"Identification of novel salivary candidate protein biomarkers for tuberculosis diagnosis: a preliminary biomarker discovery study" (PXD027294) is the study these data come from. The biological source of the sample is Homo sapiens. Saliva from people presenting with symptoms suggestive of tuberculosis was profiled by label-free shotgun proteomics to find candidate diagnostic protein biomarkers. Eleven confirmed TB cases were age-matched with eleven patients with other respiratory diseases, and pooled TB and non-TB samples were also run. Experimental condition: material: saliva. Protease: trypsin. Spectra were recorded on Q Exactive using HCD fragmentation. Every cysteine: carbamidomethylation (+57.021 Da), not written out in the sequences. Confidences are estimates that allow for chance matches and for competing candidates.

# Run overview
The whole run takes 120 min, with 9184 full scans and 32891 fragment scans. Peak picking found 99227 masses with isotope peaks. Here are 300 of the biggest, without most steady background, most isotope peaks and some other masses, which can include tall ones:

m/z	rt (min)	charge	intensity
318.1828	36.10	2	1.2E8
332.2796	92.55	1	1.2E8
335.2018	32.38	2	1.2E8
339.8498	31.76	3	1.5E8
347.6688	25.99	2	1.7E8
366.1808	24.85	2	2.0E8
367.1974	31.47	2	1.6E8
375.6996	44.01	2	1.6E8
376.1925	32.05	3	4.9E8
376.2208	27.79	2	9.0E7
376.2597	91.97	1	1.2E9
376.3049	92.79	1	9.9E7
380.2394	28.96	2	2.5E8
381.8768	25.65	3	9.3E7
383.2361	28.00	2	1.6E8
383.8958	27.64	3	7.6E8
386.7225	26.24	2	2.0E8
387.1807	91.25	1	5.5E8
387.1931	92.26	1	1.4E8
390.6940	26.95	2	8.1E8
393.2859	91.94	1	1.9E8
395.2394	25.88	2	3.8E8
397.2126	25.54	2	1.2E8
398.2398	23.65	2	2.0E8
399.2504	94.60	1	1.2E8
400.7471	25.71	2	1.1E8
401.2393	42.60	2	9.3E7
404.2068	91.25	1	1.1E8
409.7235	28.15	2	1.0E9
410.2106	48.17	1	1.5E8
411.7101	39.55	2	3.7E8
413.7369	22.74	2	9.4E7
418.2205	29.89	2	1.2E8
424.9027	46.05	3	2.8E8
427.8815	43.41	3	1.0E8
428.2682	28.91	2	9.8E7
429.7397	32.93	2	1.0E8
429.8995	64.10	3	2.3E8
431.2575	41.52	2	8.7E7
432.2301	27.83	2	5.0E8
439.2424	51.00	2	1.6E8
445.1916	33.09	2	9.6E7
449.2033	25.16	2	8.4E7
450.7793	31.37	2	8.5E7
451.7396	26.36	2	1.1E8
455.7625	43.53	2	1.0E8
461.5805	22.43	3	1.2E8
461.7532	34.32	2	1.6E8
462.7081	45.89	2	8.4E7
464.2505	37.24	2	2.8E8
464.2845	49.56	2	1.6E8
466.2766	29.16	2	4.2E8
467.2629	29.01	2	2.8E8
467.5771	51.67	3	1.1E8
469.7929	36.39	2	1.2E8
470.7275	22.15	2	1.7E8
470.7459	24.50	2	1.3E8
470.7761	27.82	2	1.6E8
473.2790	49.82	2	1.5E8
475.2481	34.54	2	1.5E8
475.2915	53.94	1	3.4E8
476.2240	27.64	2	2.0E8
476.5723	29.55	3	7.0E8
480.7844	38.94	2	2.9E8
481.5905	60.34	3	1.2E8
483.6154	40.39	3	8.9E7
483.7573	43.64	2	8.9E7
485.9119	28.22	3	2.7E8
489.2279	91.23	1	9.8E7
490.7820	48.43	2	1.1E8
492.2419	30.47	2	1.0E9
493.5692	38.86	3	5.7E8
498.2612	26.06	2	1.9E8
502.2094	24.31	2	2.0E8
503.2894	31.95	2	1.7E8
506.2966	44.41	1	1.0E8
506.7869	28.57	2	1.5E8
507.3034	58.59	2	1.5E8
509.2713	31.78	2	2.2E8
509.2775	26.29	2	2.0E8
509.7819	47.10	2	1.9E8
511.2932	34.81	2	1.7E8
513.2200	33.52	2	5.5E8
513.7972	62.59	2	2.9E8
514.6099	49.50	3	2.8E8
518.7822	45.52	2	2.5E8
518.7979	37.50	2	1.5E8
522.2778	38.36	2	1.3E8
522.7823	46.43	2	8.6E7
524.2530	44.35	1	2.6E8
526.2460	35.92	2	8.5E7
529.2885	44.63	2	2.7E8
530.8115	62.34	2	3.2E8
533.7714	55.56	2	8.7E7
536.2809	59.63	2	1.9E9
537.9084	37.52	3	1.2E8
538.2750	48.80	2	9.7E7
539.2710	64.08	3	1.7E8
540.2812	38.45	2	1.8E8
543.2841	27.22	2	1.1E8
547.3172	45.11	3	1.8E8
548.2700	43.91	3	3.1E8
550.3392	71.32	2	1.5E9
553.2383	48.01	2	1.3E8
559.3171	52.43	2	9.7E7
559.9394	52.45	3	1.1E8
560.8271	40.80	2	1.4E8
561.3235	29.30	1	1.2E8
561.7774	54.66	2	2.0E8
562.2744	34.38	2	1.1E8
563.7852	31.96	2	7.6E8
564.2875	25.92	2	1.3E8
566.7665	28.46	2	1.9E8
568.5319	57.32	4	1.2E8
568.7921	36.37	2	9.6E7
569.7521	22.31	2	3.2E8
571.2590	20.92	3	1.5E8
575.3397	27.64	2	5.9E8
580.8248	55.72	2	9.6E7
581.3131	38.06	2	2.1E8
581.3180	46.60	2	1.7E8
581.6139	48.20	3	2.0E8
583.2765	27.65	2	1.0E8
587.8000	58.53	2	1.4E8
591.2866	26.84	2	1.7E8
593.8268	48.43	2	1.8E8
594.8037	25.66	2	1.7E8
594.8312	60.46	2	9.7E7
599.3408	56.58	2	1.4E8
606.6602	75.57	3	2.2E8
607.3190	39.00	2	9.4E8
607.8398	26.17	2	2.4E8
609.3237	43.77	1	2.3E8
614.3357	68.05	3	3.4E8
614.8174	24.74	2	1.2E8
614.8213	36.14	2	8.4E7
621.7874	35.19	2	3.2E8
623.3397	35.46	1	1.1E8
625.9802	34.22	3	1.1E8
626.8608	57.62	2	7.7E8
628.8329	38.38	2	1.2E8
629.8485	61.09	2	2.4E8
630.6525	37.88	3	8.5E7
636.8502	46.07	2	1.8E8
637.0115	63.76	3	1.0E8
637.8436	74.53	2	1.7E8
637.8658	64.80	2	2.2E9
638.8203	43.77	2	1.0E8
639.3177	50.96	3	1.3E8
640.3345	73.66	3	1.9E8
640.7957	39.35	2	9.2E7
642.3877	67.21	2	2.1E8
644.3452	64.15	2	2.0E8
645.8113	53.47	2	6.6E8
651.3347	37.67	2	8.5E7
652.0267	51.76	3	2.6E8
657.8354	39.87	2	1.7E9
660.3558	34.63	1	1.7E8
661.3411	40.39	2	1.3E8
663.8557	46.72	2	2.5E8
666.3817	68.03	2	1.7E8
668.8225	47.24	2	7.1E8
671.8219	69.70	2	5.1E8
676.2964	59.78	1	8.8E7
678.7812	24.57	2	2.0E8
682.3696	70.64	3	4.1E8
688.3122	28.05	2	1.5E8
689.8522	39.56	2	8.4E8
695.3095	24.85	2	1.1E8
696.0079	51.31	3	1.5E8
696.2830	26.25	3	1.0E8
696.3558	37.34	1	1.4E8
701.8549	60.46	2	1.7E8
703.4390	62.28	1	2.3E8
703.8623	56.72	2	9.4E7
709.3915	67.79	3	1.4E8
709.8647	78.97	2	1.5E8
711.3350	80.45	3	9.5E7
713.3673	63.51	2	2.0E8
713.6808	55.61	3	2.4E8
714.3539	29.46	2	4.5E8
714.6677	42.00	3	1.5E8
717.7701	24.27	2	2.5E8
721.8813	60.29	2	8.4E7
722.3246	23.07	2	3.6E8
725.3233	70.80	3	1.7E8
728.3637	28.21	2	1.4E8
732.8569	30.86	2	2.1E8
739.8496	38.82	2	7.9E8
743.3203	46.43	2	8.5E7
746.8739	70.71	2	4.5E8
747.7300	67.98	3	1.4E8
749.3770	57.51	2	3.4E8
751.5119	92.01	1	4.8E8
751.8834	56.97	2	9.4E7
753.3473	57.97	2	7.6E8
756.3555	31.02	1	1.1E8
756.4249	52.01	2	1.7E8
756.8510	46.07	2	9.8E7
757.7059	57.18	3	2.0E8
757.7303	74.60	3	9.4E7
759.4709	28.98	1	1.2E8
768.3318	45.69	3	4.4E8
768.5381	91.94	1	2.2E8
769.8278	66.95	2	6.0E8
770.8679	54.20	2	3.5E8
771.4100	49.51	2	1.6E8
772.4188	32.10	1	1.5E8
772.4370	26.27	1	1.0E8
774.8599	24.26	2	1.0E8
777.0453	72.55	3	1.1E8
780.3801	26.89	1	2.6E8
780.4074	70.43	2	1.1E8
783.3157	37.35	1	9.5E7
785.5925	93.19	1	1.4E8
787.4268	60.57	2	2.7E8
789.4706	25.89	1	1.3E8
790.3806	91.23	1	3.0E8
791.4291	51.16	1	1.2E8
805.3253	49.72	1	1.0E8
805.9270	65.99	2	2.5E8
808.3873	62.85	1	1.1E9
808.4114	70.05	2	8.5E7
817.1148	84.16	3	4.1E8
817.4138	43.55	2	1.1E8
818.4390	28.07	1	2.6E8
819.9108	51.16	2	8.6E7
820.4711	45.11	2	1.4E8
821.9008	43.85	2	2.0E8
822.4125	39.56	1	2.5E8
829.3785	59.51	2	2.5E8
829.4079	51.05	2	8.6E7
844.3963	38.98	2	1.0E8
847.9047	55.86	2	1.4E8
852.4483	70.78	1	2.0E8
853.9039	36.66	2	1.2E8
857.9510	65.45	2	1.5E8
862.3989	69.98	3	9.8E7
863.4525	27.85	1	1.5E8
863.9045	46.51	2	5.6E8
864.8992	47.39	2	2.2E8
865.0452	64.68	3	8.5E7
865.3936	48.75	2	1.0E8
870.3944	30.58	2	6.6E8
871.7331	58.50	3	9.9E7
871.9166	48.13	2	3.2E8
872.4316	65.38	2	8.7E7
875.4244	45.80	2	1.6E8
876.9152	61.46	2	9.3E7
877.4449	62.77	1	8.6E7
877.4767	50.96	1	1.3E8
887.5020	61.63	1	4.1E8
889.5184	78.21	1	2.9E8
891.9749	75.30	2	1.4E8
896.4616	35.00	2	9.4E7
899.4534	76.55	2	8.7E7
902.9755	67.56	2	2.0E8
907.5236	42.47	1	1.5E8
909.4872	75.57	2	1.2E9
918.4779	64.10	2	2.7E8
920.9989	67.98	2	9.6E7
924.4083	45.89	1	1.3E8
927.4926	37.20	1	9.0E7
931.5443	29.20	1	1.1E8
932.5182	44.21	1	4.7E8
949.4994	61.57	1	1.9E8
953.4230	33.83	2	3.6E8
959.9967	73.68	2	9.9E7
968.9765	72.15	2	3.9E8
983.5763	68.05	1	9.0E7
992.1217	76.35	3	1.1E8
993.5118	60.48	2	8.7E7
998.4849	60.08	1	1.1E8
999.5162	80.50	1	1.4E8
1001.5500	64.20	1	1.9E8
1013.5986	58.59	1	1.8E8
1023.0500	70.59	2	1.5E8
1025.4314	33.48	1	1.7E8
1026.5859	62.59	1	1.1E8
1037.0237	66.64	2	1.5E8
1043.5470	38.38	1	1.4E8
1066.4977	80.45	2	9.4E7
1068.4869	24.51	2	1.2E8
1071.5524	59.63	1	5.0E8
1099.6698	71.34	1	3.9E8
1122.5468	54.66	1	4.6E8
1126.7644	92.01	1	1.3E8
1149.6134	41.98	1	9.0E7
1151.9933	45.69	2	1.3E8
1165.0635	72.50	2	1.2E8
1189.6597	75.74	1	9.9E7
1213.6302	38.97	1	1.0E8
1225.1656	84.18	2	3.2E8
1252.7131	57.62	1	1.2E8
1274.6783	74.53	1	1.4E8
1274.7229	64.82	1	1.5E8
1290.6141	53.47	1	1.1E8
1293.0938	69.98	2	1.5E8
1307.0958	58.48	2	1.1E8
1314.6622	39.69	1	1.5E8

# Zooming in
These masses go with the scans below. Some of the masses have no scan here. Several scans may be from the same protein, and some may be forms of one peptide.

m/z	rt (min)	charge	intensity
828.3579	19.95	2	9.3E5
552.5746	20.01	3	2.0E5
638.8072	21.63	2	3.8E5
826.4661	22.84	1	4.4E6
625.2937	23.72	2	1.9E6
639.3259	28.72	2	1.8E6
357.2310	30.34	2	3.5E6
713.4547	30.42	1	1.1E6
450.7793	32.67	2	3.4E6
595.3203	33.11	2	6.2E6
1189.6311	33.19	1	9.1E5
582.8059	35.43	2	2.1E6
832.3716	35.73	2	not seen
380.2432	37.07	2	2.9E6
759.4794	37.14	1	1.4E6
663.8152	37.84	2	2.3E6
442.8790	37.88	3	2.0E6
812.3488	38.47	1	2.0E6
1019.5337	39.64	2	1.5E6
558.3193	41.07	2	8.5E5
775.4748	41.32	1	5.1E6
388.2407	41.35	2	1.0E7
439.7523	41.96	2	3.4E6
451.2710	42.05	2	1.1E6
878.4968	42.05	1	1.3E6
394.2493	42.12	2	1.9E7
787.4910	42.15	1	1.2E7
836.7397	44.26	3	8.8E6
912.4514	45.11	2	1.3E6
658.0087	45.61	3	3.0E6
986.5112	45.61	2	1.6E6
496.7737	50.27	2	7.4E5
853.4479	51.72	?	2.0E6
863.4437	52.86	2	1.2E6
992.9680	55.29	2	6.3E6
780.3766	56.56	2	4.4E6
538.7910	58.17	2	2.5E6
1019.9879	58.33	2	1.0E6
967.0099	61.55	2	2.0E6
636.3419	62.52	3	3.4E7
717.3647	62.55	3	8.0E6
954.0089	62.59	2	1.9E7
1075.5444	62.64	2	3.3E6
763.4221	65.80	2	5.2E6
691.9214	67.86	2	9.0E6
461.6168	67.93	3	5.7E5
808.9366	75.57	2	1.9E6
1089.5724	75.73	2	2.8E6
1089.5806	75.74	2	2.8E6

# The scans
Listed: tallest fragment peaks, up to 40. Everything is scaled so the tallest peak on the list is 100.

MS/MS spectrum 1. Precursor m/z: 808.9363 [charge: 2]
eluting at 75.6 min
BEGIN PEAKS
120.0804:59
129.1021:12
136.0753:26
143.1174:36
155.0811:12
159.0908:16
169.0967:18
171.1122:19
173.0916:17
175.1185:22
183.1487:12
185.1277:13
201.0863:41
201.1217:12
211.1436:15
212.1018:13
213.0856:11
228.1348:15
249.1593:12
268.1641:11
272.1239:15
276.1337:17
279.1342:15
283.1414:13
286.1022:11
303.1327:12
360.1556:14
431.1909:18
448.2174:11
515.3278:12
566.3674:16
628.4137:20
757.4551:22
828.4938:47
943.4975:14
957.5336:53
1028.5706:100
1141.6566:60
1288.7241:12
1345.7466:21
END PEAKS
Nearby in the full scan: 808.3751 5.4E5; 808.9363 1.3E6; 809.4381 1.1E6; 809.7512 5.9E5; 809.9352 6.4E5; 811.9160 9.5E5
Assignment: AEAGFLAEAELLNLR
P(correct): 0.99
Source protein: Transketolase (TKT, P29401)
Peak annotations: y1 175.1185, y4 515.3278, y5 628.4137, y6 757.4551, y7 828.4938, y8 957.5336, y9 1028.5706, y10 1141.6566, y11 1288.7241, y12 1345.7466, b2 201.0863, b3 272.1239, a2 173.0916, internal LA 185.1277, internal LN 228.1348, internal AGF 276.1337, imm F 120.0804

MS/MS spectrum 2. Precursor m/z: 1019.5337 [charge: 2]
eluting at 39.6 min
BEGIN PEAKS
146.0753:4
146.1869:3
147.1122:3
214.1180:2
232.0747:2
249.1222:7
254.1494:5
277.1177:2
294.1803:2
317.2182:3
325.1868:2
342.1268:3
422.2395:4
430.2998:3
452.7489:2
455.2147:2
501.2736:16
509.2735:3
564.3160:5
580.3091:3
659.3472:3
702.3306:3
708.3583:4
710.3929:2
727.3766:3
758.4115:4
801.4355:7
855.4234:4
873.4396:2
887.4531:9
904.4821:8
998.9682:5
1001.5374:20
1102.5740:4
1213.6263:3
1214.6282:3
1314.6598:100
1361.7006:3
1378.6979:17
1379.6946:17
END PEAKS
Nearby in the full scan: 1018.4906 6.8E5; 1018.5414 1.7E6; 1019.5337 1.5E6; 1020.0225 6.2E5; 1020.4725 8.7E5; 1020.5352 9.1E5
Assignment: ATNFLAHEKIWFDK(carb)FK
P(correct): 0.25
Other contenders: ATNFLAHEKIWFDKFK(carb) - 0.10
Source protein: Elongation factor 1-delta (EEF1D, P29692), if the peptide is right
Peak annotations for the leading candidate: y1 147.1122, y2 294.1803, y4 580.3091, y5 727.3766

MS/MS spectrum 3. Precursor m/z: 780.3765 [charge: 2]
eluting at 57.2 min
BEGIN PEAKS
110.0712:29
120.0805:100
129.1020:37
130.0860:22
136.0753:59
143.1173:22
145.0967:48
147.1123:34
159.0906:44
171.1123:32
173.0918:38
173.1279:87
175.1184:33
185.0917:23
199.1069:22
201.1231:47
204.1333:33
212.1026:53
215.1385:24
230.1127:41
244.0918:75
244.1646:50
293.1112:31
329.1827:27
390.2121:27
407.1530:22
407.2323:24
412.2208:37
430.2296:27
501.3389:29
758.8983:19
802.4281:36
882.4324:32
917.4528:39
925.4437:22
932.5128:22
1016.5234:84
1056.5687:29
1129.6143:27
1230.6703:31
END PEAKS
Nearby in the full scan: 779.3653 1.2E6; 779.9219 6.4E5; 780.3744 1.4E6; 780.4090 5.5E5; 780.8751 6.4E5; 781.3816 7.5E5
Assignment: TASDFITK(carb)MDYPK
P(correct): 0.40
Source protein: Gelsolin (GSN, P06396), if the peptide is right
Peak annotations: y1 147.1123, y2 244.1646, y3 407.2323, y7 925.4437, b2 173.0918, y1-H2O 129.1020, y1-NH3 130.0860, a2 145.0967, imm F 120.0805, imm Y 136.0753

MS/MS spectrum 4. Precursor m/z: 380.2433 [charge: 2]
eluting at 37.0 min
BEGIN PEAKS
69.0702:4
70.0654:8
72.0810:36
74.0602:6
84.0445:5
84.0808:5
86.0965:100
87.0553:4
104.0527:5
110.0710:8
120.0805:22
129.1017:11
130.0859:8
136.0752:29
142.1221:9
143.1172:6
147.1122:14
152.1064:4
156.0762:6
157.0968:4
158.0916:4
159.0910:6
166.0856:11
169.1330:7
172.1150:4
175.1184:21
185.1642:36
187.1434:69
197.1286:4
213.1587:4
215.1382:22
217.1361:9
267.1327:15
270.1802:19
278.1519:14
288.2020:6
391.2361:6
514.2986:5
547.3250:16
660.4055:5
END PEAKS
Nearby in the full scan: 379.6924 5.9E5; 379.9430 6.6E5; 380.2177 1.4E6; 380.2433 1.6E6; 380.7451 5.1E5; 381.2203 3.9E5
Assignment: VIGVLMK
P(correct): 0.99
Source protein: Carbonic anhydrase 1 (CA1, P00915)
Peak annotations: y1 147.1122, y2 278.1519, y3 391.2361, y5 547.3250, y6 660.4055, b2 213.1587, b3 270.1802, y1-H2O 129.1017, y1-NH3 130.0859, a2 185.1642, internal GV 157.0968, imm V 72.0810, imm K-NH3 84.0808, imm L/I 86.0965, imm M 104.0527

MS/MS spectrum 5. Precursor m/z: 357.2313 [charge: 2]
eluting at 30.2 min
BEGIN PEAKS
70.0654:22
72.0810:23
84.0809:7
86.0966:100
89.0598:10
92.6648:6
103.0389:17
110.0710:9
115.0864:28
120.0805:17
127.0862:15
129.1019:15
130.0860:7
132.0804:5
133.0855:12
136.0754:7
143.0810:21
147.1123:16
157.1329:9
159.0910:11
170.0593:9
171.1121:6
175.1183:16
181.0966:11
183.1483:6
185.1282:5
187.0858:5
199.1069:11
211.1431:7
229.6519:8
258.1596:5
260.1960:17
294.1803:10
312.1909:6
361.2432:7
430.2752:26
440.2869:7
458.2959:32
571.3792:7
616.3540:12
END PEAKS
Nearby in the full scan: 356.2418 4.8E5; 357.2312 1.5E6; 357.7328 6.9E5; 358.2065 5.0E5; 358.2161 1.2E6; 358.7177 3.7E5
Assignment: AALPLTK
P(correct): 0.95
Source protein: Single-minded homolog 1 (SIM1, P81133)
Peak annotations: y1 147.1123, y3 361.2432, y4 458.2959, y4^2+ 229.6519, y5 571.3792, b2 143.0810, y1-H2O 129.1019, y1-NH3 130.0860, y4-H2O 440.2869, a2 115.0864, internal AL-CO 157.1329, internal LP-CO 183.1483, internal AL 185.1282, internal LP 211.1431, internal PLT-H2O 294.1803, internal PLT 312.1909, imm P 70.0654, imm K-NH3 84.0809, imm L/I 86.0966

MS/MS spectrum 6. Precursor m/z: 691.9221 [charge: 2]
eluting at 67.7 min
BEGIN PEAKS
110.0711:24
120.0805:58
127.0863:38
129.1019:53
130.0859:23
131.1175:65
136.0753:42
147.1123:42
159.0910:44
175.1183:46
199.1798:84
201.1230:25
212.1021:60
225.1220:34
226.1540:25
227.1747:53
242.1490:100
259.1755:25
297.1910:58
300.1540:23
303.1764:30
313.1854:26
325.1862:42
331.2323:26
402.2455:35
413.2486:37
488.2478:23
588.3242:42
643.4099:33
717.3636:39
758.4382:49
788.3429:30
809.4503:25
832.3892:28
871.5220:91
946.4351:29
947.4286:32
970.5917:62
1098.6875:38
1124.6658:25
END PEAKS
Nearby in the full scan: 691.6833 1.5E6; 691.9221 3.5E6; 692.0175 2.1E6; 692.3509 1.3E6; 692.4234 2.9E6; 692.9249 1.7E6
Assignment: LQK(carb)VLDALQAIK
P(correct): 0.90
Source protein: Carbonic anhydrase 1 (CA1, P00915)
Peak annotations: y1 147.1123, y3 331.2323, y6 643.4099, y7 758.4382, y8 871.5220, y9 970.5917, b2 242.1490, b3 413.2486, y1-H2O 129.1019, y1-NH3 130.0859, y10-NH3 1124.6658, b2-NH3 225.1220, internal LDA 300.1540, internal ALQ 313.1854

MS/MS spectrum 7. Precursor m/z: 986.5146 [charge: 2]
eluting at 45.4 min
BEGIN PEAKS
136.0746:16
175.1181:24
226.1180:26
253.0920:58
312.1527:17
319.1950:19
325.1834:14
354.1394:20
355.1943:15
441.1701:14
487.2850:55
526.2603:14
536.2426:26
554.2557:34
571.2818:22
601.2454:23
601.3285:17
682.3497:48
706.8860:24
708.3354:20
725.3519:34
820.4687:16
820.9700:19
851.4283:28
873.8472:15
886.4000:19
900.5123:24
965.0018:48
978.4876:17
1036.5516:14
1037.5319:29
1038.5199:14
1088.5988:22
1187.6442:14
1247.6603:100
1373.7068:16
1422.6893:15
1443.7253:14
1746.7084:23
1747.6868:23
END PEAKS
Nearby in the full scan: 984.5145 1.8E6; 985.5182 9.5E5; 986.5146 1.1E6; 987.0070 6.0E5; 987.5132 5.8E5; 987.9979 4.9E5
Assignment: HDTSLK(carb)PISVSYNPATAK
P(correct): 0.90
Source protein: Carbonic anhydrase 1 (CA1, P00915)
Peak annotations: y3 319.1950, y5 487.2850, y6 601.3285, y8 851.4283, y10 1037.5319, y12 1247.6603, b2 253.0920, b3 354.1394, b4 441.1701, b5 554.2557, b6 725.3519, b5-H2O 536.2426, b6-NH3 708.3354, a5 526.2603, imm Y 136.0746

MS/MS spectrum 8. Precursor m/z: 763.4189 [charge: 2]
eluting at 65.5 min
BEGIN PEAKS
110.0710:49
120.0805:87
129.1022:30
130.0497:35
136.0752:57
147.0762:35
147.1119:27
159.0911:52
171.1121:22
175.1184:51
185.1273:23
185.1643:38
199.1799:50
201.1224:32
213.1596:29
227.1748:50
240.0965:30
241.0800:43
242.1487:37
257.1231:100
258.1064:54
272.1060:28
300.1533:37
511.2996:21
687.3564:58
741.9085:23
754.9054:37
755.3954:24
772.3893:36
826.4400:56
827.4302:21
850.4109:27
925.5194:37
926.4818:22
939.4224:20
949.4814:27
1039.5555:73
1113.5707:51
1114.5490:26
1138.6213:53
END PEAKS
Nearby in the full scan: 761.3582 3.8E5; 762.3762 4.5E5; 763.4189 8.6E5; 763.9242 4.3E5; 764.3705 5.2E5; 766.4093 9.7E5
Assignment: IFIHSLDVNVIQQ
P(correct): 0.99
Source protein: BPI fold-containing family A member 2 (BPIFA2, Q96DR5)
Peak annotations: y1 147.0762, b4 511.2996, b7 826.4400, b8 925.5194, b9 1039.5555, b10 1138.6213, y1-NH3 130.0497, y2-H2O 257.1231, y2-NH3 258.1064, precursor-NH3^2+ 754.9054, imm H 110.0710, imm F 120.0805

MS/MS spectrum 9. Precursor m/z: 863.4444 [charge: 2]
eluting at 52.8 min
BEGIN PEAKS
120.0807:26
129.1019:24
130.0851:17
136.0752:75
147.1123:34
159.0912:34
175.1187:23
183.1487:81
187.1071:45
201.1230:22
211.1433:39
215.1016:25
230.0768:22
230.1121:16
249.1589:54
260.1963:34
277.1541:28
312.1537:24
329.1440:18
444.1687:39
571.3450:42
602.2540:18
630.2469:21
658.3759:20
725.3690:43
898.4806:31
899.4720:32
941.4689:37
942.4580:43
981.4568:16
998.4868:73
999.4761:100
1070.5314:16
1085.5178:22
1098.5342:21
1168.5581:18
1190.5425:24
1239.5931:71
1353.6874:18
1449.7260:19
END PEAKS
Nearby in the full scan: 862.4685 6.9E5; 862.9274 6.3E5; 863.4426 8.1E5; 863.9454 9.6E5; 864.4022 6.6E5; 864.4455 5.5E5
Assignment: LYPIAN(-nh3)GNNQSPVDIK
P(correct): 0.10
Other contenders: LYPIANGN(-nh3)NQSPVDIK - 0.10; LYPIANGNN(-nh3)QSPVDIK - 0.10; LYPIANGNNQ(-nh3)SPVDIK - 0.05
Source protein: Carbonic anhydrase 1 (CA1, P00915), if the peptide is right
Peak annotations for the leading candidate: y1 147.1123, y2 260.1963, y5 571.3450, y6 658.3759, y11 1168.5581, y12 1239.5931, y14 1449.7260, y14^2+ 725.3690, b2 277.1541, y1-H2O 129.1019, y1-NH3 130.0851, a2 249.1589, internal PVD 312.1537, imm Y 136.0752

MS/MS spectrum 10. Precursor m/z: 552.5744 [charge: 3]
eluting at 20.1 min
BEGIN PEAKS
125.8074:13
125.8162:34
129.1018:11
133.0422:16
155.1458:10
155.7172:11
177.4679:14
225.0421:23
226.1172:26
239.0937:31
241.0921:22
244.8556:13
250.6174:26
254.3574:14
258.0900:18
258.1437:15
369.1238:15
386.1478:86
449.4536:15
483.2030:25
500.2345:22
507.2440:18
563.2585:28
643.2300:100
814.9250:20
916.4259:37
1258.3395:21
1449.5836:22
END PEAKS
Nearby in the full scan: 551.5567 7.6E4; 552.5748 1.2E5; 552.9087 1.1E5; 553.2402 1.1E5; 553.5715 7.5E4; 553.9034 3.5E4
Assignment: CPQPCPPQQCQQK
P(correct): 0.99
Source protein: Small proline-rich protein 2A (SPRR2A, P35326) (or a close relative)
Peak annotations: y4 563.2585, y7 916.4259, y8^2+ 507.2440, b2 258.0900, b3 386.1478, b4 483.2030, b5 643.2300, y1-H2O 129.1018, y2-NH3 258.1437, b3-NH3 369.1238, a1 133.0422, internal PQ 226.1172

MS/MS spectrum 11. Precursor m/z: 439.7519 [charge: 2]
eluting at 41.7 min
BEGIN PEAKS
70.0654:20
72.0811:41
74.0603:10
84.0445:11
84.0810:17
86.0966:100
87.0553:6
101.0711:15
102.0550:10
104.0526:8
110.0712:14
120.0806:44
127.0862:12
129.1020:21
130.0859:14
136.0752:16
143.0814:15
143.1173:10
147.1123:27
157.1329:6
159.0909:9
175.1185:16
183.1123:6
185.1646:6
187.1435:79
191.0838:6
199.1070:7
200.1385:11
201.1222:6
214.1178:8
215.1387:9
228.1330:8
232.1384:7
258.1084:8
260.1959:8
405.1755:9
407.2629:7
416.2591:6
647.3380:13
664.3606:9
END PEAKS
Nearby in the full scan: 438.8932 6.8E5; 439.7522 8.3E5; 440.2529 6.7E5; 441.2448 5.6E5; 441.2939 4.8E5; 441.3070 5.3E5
Assignment: TLQEFLK
P(correct): 0.95
Source protein: SH3 domain-binding glutamic acid-rich-like protein 3 (SH3BGRL3, Q9H299)
Peak annotations: y1 147.1123, y2 260.1959, y3 407.2629, y5 664.3606, b2 215.1387, y1-H2O 129.1020, y1-NH3 130.0859, y5-NH3 647.3380, a1 74.0603, a2 187.1435, internal QE 258.1084, internal QEF 405.1755, imm E-H2O 84.0445, imm K-NH3 84.0810, imm L/I 86.0966, imm Q 101.0711, imm E 102.0550, imm F 120.0806

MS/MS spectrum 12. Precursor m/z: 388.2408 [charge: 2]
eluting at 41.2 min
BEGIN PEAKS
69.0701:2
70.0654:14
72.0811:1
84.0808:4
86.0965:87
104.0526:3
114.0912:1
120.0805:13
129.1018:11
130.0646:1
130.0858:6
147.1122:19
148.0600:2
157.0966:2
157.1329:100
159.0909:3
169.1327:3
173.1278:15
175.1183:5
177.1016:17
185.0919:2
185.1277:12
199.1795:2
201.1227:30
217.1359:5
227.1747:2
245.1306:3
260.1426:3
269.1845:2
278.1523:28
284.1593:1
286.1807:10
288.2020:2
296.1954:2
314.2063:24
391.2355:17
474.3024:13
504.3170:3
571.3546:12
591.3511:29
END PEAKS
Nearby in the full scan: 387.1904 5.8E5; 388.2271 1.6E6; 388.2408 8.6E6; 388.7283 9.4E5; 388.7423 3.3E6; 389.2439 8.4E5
Assignment: AISILMK
P(correct): 0.99
Source protein: L-lactate dehydrogenase A chain (LDHA, P00338) (or a close relative)
Peak annotations: y1 147.1122, y2 278.1523, y3 391.2355, y4 504.3170, y5 591.3511, b2 185.1277, y1-H2O 129.1018, y1-NH3 130.0858, y2-H2O 260.1426, a2 157.1329, internal IS-CO 173.1278, internal IL-CO 199.1795, internal IS 201.1227, internal LM-CO 217.1359, internal IL 227.1747, internal LM 245.1306, internal ISI-H2O 296.1954, internal ISI 314.2063, imm K-NH3 84.0808, imm L/I 86.0965, imm M 104.0526

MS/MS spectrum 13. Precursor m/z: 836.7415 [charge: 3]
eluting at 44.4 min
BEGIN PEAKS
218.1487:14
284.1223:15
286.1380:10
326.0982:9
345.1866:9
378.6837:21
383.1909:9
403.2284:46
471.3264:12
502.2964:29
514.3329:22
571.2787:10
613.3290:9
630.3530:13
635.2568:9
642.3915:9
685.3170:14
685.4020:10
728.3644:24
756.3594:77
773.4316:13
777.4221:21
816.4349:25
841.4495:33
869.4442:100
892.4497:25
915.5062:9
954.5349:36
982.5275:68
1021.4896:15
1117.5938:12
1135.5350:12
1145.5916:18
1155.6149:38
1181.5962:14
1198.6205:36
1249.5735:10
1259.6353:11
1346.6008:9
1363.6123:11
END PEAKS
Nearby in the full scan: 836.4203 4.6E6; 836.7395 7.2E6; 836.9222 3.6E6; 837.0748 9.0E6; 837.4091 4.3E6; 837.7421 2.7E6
Assignment: TSRPENAIIYNNNEDFQVGQAK
P(correct): 0.99
Source protein: Transketolase (TKT, P29401)
Peak annotations: y2 218.1487, y4 403.2284, y5 502.2964, y6 630.3530, y7 777.4221, y8 892.4497, y9 1021.4896, y10 1135.5350, y11 1249.5735, y12 1363.6123, b3 345.1866, b5 571.2787, b6 685.3170, b7 756.3594, b7^2+ 378.6837, b8 869.4442, b9 982.5275, b10 1145.5916, b11 1259.6353, y6-NH3 613.3290, y12-NH3 1346.6008, a7 728.3644, a8 841.4495, a9 954.5349, a10 1117.5938

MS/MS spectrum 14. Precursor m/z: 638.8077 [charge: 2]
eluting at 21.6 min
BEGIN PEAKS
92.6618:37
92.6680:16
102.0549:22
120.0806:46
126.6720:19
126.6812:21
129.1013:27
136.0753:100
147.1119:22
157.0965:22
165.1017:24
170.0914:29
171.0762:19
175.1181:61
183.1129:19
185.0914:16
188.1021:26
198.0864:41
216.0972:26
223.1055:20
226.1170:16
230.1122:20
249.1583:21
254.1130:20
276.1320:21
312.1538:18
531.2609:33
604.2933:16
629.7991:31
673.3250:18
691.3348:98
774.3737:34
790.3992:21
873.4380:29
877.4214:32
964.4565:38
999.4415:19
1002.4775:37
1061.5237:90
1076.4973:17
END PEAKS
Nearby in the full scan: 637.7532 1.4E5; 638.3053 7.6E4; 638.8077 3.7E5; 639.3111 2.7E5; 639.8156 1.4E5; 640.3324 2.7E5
Assignment: QSPSSVSASVGDR
P(correct): 0.99
Source protein: Immunoglobulin kappa variable 1D-12 (IGKV1D-12, P01611) (or a close relative)
Peak annotations: y1 175.1181, y6 604.2933, y7 691.3348, y8 790.3992, y9 877.4214, y10 964.4565, y11 1061.5237, y11^2+ 531.2609, b2 216.0972, b7 673.3250, b2-H2O 198.0864, a2 188.1021, precursor-H2O^2+ 629.7991, internal VG-CO 129.1013, internal VG 157.0965, internal SP 185.0914

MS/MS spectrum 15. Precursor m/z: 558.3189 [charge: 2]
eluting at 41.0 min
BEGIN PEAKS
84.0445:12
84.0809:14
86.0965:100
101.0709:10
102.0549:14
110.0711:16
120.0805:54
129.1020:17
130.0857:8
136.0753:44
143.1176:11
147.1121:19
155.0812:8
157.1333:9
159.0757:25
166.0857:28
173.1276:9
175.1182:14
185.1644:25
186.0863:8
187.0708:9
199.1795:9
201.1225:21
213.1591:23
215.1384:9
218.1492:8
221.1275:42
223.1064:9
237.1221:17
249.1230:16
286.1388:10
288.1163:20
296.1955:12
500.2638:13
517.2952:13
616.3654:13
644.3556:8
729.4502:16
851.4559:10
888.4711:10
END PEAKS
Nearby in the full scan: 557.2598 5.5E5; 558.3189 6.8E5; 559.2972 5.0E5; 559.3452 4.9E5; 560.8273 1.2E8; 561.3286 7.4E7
Assignment: TLDGLPSTLAK
P(correct): 0.99
Source protein: Hydrocephalus-inducing protein homolog (HYDIN, Q4G0P3)
Peak annotations: y1 147.1121, y2 218.1492, y6 616.3654, y7 729.4502, b2 215.1384, y1-H2O 129.1020, y1-NH3 130.0857, y2-NH3 201.1225, internal LDG 286.1388, imm K-NH3 84.0809, imm L/I 86.0965

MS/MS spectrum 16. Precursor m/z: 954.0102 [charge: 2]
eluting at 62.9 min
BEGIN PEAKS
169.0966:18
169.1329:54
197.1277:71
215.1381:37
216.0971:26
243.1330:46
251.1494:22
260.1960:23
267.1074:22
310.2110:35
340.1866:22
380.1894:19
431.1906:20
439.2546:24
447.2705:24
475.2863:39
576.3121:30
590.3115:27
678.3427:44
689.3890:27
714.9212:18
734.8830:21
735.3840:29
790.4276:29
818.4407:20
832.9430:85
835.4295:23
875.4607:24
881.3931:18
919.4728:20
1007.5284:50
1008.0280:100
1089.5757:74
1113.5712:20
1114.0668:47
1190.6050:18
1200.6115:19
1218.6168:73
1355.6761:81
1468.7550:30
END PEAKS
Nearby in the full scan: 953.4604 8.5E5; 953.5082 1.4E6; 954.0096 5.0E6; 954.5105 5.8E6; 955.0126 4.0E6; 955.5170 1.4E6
Assignment: LEPVLHEGLETVDNTLK
P(correct): 0.99
Source protein: BPI fold-containing family A member 2 (BPIFA2, Q96DR5)
Peak annotations: y2 260.1960, y4 475.2863, y5 590.3115, y7 790.4276, y8 919.4728, y10 1089.5757, y12 1355.6761, y12^2+ 678.3427, y13 1468.7550, y13^2+ 734.8830, y15^2+ 832.9430, b2 243.1330, b3 340.1866, b4 439.2546, b6 689.3890, b7 818.4407, b8 875.4607, b11-H2O 1200.6115, a2 215.1381, internal PV-CO 169.1329, internal PV 197.1277, internal NT 216.0971, internal LH 251.1494, internal HE 267.1074, internal PVL 310.2110, internal LHE 380.1894, internal PVLH 447.2705, internal PVLHE 576.3121, y13^2+ isotope 735.3840

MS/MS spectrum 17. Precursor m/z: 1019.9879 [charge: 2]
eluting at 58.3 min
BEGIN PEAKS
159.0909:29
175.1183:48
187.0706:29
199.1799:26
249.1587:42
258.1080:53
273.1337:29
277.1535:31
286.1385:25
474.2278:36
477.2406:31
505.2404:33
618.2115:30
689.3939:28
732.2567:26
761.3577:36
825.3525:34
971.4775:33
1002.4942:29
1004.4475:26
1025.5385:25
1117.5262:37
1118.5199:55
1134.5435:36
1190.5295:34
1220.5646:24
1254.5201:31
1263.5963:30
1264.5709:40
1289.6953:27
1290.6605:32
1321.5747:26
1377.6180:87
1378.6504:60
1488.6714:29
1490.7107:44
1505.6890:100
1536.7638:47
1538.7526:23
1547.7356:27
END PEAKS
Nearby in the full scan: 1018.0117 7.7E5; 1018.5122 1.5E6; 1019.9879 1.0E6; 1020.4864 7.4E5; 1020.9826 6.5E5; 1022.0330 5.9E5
Assignment: ILTVEDHYYEGGIGEAVSS
P(correct): 0.65
Source protein: Transketolase (TKT, P29401), if the peptide is right
Peak annotations: b8 971.4775, b9 1134.5435, b10 1263.5963, b12 1377.6180, b13 1490.7107, b14 1547.7356, a2 199.1799, internal GEA 258.1080

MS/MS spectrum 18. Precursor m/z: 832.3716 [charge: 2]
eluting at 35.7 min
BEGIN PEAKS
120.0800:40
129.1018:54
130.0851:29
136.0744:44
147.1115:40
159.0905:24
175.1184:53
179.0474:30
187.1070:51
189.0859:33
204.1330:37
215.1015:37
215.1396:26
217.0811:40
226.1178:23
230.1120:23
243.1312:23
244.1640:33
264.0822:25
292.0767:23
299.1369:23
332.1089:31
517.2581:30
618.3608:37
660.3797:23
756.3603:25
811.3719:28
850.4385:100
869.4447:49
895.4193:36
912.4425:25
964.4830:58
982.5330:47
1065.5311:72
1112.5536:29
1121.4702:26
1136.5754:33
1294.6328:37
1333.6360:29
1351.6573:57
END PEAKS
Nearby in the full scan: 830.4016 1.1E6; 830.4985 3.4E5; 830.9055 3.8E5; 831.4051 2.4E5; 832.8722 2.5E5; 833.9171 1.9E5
Assignment: no peptide assigned

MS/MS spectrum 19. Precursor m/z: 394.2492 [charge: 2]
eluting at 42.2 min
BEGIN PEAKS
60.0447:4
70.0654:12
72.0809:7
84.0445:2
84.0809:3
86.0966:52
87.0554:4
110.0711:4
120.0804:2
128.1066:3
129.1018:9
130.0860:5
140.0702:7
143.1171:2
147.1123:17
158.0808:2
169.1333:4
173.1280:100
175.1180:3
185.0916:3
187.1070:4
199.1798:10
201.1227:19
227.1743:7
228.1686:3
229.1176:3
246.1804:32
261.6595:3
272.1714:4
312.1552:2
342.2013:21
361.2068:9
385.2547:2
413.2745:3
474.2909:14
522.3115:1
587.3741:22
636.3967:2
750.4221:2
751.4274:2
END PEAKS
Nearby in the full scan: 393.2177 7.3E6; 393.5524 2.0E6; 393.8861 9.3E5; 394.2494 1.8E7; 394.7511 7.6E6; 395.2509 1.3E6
Assignment: SLILDVK
P(correct): 0.85
Other contenders: SILLDVK - 0.15
Source protein: BPI fold-containing family A member 2 (BPIFA2, Q96DR5) (or a close relative)
Peak annotations for the leading candidate: y1 147.1123, y2 246.1804, y3 361.2068, y4 474.2909, y5 587.3741, b2 201.1227, y1-H2O 129.1018, y1-NH3 130.0860, y2-H2O 228.1686, a1 60.0447, a2 173.1280, internal LI-CO 199.1798, internal LI 227.1743, internal LD 229.1176, internal ILD 342.2013, imm V 72.0809, imm K-NH3 84.0809, imm L/I 86.0966

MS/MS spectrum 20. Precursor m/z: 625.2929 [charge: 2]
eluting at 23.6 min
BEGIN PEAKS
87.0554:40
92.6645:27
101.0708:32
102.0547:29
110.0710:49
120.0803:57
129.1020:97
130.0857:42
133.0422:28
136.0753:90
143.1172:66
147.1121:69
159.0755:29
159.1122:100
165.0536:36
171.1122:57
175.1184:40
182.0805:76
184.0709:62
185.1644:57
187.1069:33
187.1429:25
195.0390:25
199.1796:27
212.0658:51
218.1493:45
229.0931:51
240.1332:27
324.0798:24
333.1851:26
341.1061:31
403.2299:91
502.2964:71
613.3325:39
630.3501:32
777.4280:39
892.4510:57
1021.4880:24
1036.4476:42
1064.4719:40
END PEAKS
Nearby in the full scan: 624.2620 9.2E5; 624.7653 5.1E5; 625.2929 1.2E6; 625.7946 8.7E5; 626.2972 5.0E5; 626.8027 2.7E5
Against scan 13, the neutral mass is about 1258.63 Da lighter. Shared peaks include that scan's y2, y4, y5, y6, y7, y8 and y9.
Assignment: NNEDFQVGQAK
P(correct): 0.99
Source protein: Transketolase (TKT, P29401)
Peak annotations: y1 147.1121, y2 218.1493, y4 403.2299, y5 502.2964, y6 630.3501, y7 777.4280, y8 892.4510, y9 1021.4880, b2 229.0931, y1-H2O 129.1020, y1-NH3 130.0857, y6-NH3 613.3325, b2-NH3 212.0658, b3-NH3 341.1061, a1 87.0554, imm Q 101.0708, imm E 102.0547, imm F 120.0803

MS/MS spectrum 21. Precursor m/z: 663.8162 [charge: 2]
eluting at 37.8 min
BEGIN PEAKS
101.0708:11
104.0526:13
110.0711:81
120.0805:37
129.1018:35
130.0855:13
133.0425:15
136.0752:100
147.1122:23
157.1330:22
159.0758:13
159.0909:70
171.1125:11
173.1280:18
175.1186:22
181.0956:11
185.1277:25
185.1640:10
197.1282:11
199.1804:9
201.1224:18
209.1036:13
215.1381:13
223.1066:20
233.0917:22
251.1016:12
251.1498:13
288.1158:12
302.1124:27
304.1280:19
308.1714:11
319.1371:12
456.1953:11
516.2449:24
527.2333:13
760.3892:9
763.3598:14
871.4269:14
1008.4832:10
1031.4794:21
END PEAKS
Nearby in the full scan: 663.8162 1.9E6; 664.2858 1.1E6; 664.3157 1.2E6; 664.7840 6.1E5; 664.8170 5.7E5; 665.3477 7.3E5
Assignment: YSAELHVAHWN
P(correct): 0.99
Source protein: Carbonic anhydrase 1 (CA1, P00915)
Peak annotations: y2 319.1371, y3 456.1953, y4 527.2333, y6 763.3598, b2 251.1016, b8 871.4269, b9 1008.4832, y2-NH3 302.1124, b2-H2O 233.0917, b3-H2O 304.1280, a2 223.1066, internal SA 159.0758, internal VA 171.1125, internal AH 209.1036, internal LH 251.1498, internal SAE 288.1158, internal HVA 308.1714, imm H 110.0711, imm Y 136.0752, imm W 159.0909

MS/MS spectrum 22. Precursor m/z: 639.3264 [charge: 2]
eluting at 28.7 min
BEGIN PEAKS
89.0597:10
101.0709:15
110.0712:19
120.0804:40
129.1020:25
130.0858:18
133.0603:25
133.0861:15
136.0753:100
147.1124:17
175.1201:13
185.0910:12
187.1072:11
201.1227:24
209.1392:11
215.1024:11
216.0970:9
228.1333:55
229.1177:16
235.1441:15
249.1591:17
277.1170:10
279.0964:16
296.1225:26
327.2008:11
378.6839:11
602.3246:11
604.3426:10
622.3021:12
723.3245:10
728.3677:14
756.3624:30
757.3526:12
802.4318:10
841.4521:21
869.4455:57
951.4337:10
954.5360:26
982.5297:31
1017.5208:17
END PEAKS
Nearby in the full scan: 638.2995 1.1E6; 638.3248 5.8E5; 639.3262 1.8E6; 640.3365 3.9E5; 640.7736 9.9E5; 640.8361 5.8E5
Against scan 13, this peptide measures about 1230.56 Da lighter. Shared peaks include that scan's b7, b7^2+, b8 and b9.
Assignment: TSRPENAIIYN
P(correct): 0.75
Source protein: Transketolase (TKT, P29401), if the peptide is right
Peak annotations: y1 133.0603, y2 296.1225, b7 756.3624, b7^2+ 378.6839, b8 869.4455, b9 982.5297, y2-NH3 279.0964, a7 728.3677, a8 841.4521, a9 954.5360, imm Y 136.0753

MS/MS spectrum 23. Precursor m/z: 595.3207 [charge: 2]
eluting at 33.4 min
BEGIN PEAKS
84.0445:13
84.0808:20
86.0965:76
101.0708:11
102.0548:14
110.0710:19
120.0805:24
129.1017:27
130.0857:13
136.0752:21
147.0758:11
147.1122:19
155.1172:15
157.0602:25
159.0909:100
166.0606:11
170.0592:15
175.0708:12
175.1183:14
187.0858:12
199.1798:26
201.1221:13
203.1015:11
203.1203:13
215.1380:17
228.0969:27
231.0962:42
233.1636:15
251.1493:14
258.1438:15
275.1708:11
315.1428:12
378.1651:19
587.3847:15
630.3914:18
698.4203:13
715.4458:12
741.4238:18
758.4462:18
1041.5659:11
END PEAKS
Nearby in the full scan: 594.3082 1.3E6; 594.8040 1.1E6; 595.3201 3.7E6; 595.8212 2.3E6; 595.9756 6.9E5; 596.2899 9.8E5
Assignment: SSAWQLAK(carb)QK
P(correct): 0.85
Source protein: BPI fold-containing family A member 2 (BPIFA2, Q96DR5)
Peak annotations: y1 147.1122, y2 275.1708, y5 630.3914, y6 758.4462, b2 175.0708, y1-H2O 129.1017, y1-NH3 130.0857, y2-NH3 258.1438, y6-NH3 741.4238, b2-H2O 157.0602, b3-H2O 228.0969, a2 147.0758, internal WQ 315.1428, imm Q-NH3 84.0445, imm K-NH3 84.0808, imm L/I 86.0965, imm Q 101.0708, imm W 159.0909

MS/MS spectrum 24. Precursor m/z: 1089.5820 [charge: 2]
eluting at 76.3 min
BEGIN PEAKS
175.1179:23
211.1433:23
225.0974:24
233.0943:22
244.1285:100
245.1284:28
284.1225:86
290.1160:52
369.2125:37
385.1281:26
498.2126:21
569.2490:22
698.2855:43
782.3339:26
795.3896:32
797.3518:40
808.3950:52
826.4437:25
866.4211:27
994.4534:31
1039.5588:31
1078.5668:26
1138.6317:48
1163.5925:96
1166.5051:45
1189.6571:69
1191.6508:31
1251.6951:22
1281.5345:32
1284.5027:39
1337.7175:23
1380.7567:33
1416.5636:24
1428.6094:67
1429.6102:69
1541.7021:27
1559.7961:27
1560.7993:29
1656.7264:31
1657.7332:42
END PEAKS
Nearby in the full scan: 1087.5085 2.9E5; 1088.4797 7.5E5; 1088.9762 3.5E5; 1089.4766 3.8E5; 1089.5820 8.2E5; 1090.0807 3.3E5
Compared with scan 8, this peptide measures about 652.33 Da heavier. The peaks in common include scan 8's b7, b9 and b10.
Assignment: IFIHSLDVNVIQQVVDNPQ
P(correct): 0.85
Source protein: BPI fold-containing family A member 2 (BPIFA2, Q96DR5)
Peak annotations: y2 244.1285, b7 826.4437, b9 1039.5588, b10 1138.6317, b11 1251.6951

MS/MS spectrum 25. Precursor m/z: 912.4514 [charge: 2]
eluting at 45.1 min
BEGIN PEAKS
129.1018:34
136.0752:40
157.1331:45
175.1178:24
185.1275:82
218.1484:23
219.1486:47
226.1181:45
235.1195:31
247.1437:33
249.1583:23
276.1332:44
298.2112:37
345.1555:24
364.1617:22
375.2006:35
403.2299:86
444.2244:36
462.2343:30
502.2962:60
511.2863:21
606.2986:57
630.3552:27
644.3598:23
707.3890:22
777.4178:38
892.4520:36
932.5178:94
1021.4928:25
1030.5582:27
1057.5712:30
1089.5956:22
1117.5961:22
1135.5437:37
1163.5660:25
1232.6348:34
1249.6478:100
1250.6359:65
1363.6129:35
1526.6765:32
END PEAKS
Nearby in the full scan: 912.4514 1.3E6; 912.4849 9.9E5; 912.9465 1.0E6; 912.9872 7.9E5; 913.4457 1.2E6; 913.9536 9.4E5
Relative to scan 20, this peptide measures about 574.32 Da heavier. The peaks in common include scan 20's y2, y4, y5, y6, y7, y8 and y9.
Assignment: AIIYNNNEDFQVGQAK
P(correct): 0.99
Source protein: Transketolase (TKT, P29401)
Peak annotations: y2 218.1484, y4 403.2299, y5 502.2962, y6 630.3552, y7 777.4178, y8 892.4520, y9 1021.4928, y10 1135.5437, y12 1363.6129, y13 1526.6765, b2 185.1275, b3 298.2112, y1-H2O 129.1018, a2 157.1331, internal FQV 375.2006, imm Y 136.0752

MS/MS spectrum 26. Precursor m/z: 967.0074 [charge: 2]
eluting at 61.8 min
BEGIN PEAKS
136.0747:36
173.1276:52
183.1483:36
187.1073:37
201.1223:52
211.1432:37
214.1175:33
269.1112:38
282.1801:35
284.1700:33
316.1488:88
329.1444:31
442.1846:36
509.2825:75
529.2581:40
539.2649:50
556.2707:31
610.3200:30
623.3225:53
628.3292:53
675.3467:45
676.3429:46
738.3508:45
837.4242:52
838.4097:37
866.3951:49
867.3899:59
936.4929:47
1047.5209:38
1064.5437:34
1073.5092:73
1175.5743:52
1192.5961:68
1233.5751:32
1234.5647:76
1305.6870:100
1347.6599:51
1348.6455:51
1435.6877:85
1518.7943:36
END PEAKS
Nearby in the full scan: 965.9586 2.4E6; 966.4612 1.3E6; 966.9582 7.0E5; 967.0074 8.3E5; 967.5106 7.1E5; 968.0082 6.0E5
Assignment: SLDVNVIQQVVDNPQHK
P(correct): 0.99
Source protein: BPI fold-containing family A member 2 (BPIFA2, Q96DR5)
Peak annotations: y2 284.1700, y4 509.2825, y5 623.3225, y6 738.3508, y7 837.4242, y8 936.4929, y9 1064.5437, y10 1192.5961, y11 1305.6870, y13 1518.7943, b2 201.1223, b3 316.1488, b5 529.2581, b6 628.3292, y9-NH3 1047.5209, y10-NH3 1175.5743, b6-H2O 610.3200, a2 173.1276, internal VN 214.1175, internal DVN 329.1444

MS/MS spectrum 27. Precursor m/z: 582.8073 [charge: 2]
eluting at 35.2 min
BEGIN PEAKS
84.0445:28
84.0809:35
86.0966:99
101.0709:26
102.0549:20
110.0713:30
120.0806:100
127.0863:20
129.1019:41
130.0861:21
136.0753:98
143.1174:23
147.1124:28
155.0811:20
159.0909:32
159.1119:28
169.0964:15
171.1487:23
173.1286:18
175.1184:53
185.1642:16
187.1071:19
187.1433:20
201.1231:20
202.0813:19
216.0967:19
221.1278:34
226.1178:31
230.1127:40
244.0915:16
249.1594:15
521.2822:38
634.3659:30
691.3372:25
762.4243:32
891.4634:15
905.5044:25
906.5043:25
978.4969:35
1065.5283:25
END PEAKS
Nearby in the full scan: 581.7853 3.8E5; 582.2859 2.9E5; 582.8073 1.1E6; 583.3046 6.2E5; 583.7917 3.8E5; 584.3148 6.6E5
Assignment: VSSEQLAQFR
P(correct): 0.99
Source protein: Carbonic anhydrase 1 (CA1, P00915)
Peak annotations: y1 175.1184, y4 521.2822, y5 634.3659, y6 762.4243, y7 891.4634, y8 978.4969, y9 1065.5283, b2 187.1071, b2-H2O 169.0964, a2 159.1119, imm E-H2O 84.0445, imm L/I 86.0966, imm Q 101.0709, imm E 102.0549, imm F 120.0806

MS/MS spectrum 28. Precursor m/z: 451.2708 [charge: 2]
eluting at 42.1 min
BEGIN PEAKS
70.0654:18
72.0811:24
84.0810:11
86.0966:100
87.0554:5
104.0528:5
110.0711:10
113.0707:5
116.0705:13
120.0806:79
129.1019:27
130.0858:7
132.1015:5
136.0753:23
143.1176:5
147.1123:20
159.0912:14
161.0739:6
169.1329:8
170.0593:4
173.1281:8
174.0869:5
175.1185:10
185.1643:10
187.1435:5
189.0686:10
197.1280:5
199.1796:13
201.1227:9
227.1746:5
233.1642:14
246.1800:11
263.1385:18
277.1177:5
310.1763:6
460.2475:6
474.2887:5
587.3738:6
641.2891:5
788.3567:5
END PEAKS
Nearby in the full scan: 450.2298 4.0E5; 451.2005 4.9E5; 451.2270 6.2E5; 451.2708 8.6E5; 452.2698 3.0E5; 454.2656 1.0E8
Against scan 19, this peptide measures about 114.04 Da heavier. The peaks in common include that scan's y1, y2, y4 and y5.
Assignment: NSLILDVK
P(correct): 0.75
Source protein: BPI fold-containing family A member 2 (BPIFA2, Q96DR5), if the peptide is right
Peak annotations: y1 147.1123, y2 246.1800, y4 474.2887, y5 587.3738, y1-H2O 129.1019, y1-NH3 130.0858, a1 87.0554, a2 174.0869, imm V 72.0811, imm K-NH3 84.0810, imm L/I 86.0966

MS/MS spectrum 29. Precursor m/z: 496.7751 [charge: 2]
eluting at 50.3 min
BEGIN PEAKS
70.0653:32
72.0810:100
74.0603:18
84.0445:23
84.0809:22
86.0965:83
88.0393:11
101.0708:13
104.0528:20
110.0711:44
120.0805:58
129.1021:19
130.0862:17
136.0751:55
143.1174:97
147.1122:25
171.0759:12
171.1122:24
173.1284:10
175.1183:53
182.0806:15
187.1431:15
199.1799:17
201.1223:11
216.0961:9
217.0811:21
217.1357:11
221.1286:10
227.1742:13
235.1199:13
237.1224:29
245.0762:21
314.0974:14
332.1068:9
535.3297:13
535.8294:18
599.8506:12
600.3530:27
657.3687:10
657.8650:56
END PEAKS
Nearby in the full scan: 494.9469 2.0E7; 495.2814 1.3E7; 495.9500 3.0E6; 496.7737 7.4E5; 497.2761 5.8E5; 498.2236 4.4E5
Assignment: unidentified

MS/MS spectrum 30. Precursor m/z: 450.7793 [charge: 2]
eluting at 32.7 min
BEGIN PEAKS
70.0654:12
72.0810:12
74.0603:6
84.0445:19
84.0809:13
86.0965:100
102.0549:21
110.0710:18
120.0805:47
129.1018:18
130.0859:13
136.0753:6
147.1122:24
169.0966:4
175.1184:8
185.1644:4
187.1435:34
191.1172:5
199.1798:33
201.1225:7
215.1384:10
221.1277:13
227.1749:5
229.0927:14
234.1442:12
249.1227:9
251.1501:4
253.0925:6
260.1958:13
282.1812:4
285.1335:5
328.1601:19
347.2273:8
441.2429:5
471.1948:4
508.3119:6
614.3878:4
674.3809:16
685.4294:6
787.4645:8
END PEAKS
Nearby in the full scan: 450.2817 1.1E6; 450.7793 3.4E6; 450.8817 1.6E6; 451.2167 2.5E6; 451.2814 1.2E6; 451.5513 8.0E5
Assignment: LLNNVISK
P(correct): 0.99
Source protein: BPI fold-containing family A member 2 (BPIFA2, Q96DR5)
Peak annotations: y1 147.1122, y2 234.1442, y3 347.2273, y6 674.3809, y7 787.4645, b2 227.1749, y1-H2O 129.1018, y1-NH3 130.0859, y4-NH3^2+ 215.1384, a2 199.1798, internal IS 201.1225, internal NN 229.0927, internal NNV 328.1601, internal LNNV 441.2429, imm V 72.0810, imm K-NH3 84.0809, imm L/I 86.0965

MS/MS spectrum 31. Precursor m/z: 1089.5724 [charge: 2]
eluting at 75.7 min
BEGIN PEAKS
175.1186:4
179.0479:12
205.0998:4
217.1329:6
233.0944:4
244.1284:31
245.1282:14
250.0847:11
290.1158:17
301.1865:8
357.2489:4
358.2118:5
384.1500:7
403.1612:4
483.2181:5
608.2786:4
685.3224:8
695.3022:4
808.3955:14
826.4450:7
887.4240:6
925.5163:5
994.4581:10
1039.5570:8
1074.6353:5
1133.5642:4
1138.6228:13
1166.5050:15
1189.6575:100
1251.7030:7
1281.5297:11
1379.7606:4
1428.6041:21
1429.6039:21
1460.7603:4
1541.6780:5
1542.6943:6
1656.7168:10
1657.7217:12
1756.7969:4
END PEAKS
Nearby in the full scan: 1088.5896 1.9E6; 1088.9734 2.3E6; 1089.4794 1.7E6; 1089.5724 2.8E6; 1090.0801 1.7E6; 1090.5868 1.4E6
Same precursor as scan 24. Shared peaks include that scan's b7, b9, b10, b11 and y2.
Assignment: IFIHSLDVNVIQQVVDNPQ
P(correct): 0.90
Source protein: BPI fold-containing family A member 2 (BPIFA2, Q96DR5)
Peak annotations: y2 244.1284, b7 826.4450, b8 925.5163, b9 1039.5570, b10 1138.6228, b11 1251.7030, b12 1379.7606

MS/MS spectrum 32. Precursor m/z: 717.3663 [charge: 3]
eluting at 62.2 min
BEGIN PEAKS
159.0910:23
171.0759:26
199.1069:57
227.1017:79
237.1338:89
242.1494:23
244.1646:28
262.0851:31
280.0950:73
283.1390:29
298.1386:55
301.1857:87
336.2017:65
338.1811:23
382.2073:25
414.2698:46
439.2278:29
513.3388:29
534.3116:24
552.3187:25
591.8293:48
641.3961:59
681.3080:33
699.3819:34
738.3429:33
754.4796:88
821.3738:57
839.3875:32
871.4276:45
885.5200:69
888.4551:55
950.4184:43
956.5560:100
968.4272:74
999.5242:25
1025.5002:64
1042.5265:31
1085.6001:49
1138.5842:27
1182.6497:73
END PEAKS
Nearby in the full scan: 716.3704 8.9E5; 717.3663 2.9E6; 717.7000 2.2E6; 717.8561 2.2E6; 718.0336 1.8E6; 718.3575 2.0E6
Assignment: VHVSEEGTEPEAMLQVLGPK
P(correct): 0.99
Source protein: Gelsolin (GSN, P06396)
Peak annotations: y2 244.1646, y3 301.1857, y4 414.2698, y5 513.3388, y6 641.3961, y7 754.4796, y8 885.5200, y9 956.5560, y10 1085.6001, y11 1182.6497, y11^2+ 591.8293, b2 237.1338, b3 336.2017, b7 738.3429, b8 839.3875, b9 968.4272, b8-H2O 821.3738, b9-H2O 950.4184, internal EP-CO 199.1069, internal EP 227.1017, internal LQ 242.1494, internal PEA 298.1386

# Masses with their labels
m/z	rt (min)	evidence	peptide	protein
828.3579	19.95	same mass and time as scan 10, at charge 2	CPQPCPPQQCQQK	SPRR2A (or a close relative)
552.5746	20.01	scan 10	CPQPCPPQQCQQK	SPRR2A (or a close relative)
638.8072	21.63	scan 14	QSPSSVSASVGDR	IGKV1D-12 (or a close relative)
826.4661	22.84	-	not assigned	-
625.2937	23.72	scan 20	NNEDFQVGQAK	TKT
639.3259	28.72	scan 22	TSRPENAIIYN (uncertain)	TKT, if the peptide is right
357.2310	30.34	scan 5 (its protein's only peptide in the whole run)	AALPLTK	SIM1 (rests on one peptide)
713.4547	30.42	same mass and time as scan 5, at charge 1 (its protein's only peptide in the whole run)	AALPLTK	SIM1 (rests on one peptide)
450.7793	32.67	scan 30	LLNNVISK	BPIFA2
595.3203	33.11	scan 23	SSAWQLAK(carb)QK	BPIFA2
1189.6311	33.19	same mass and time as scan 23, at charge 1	SSAWQLAK(carb)QK	BPIFA2
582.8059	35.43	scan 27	VSSEQLAQFR	CA1
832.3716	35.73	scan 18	not assigned	-
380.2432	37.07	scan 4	VIGVLMK	CA1
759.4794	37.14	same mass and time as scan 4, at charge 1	VIGVLMK	CA1
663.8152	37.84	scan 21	YSAELHVAHWN	CA1
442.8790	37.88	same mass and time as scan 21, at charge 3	YSAELHVAHWN	CA1
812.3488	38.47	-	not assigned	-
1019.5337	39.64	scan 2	ATNFLAHEKIWFDK(carb)FK (only a guess)	EEF1D, if the peptide is right
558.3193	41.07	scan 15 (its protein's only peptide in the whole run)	TLDGLPSTLAK	HYDIN (rests on one peptide)
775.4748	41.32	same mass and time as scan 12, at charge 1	AISILMK	LDHA (or a close relative)
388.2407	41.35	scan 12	AISILMK	LDHA (or a close relative)
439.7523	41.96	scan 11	TLQEFLK	SH3BGRL3
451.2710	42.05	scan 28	NSLILDVK (uncertain)	BPIFA2, if the peptide is right
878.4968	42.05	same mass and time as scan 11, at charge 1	TLQEFLK	SH3BGRL3
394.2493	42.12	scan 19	SLILDVK	BPIFA2 (or a close relative)
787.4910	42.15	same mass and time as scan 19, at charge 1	SLILDVK	BPIFA2 (or a close relative)
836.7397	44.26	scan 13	TSRPENAIIYNNNEDFQVGQAK	TKT
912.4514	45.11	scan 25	AIIYNNNEDFQVGQAK	TKT
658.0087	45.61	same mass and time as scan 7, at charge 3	HDTSLK(carb)PISVSYNPATAK	CA1
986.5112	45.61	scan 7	HDTSLK(carb)PISVSYNPATAK	CA1
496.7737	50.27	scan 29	not assigned	-
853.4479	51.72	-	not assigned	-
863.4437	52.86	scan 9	LYPIAN(-nh3)GNNQSPVDIK (only a guess)	CA1, if the peptide is right
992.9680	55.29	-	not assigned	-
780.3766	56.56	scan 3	TASDFITK(carb)MDYPK (only a guess)	GSN, if the peptide is right
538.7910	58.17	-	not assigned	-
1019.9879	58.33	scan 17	ILTVEDHYYEGGIGEAVSS (uncertain)	TKT, if the peptide is right
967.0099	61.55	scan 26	SLDVNVIQQVVDNPQHK	BPIFA2
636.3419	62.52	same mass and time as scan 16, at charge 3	LEPVLHEGLETVDNTLK	BPIFA2
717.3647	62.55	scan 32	VHVSEEGTEPEAMLQVLGPK	GSN
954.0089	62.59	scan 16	LEPVLHEGLETVDNTLK	BPIFA2
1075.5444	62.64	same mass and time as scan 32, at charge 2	VHVSEEGTEPEAMLQVLGPK	GSN
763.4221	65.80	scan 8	IFIHSLDVNVIQQ	BPIFA2
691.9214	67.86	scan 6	LQK(carb)VLDALQAIK	CA1
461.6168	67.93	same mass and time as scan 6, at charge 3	LQK(carb)VLDALQAIK	CA1
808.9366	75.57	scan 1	AEAGFLAEAELLNLR	TKT
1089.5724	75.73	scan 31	IFIHSLDVNVIQQVVDNPQ	BPIFA2
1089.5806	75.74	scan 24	IFIHSLDVNVIQQVVDNPQ	BPIFA2

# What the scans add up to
- Scans 1, 13, 20 and 25: 4 peptides of Transketolase (TKT, P29401). These scans cover residues 87-101 and 472-493 of its 623 residues. Scans 17 and 22 may belong here too.
- Scans 4, 6, 7, 21 and 27: 5 peptides of Carbonic anhydrase 1 (CA1, P00915). These scans cover residues 41-58, 115-125, 144-150, 158-169 and 219-228 of its 261 residues. Scan 9 may belong here too.
- Scans 8, 16, 19, 23, 24, 26, 30 and 31: 7 peptides of BPI fold-containing family A member 2 (BPIFA2, Q96DR5). These scans cover residues 36-52, 68-77, 84-91, 107-113 and 222-242 of its 249 residues. 1 of the peptides could also come from a close relative. Scan 28 may belong here too.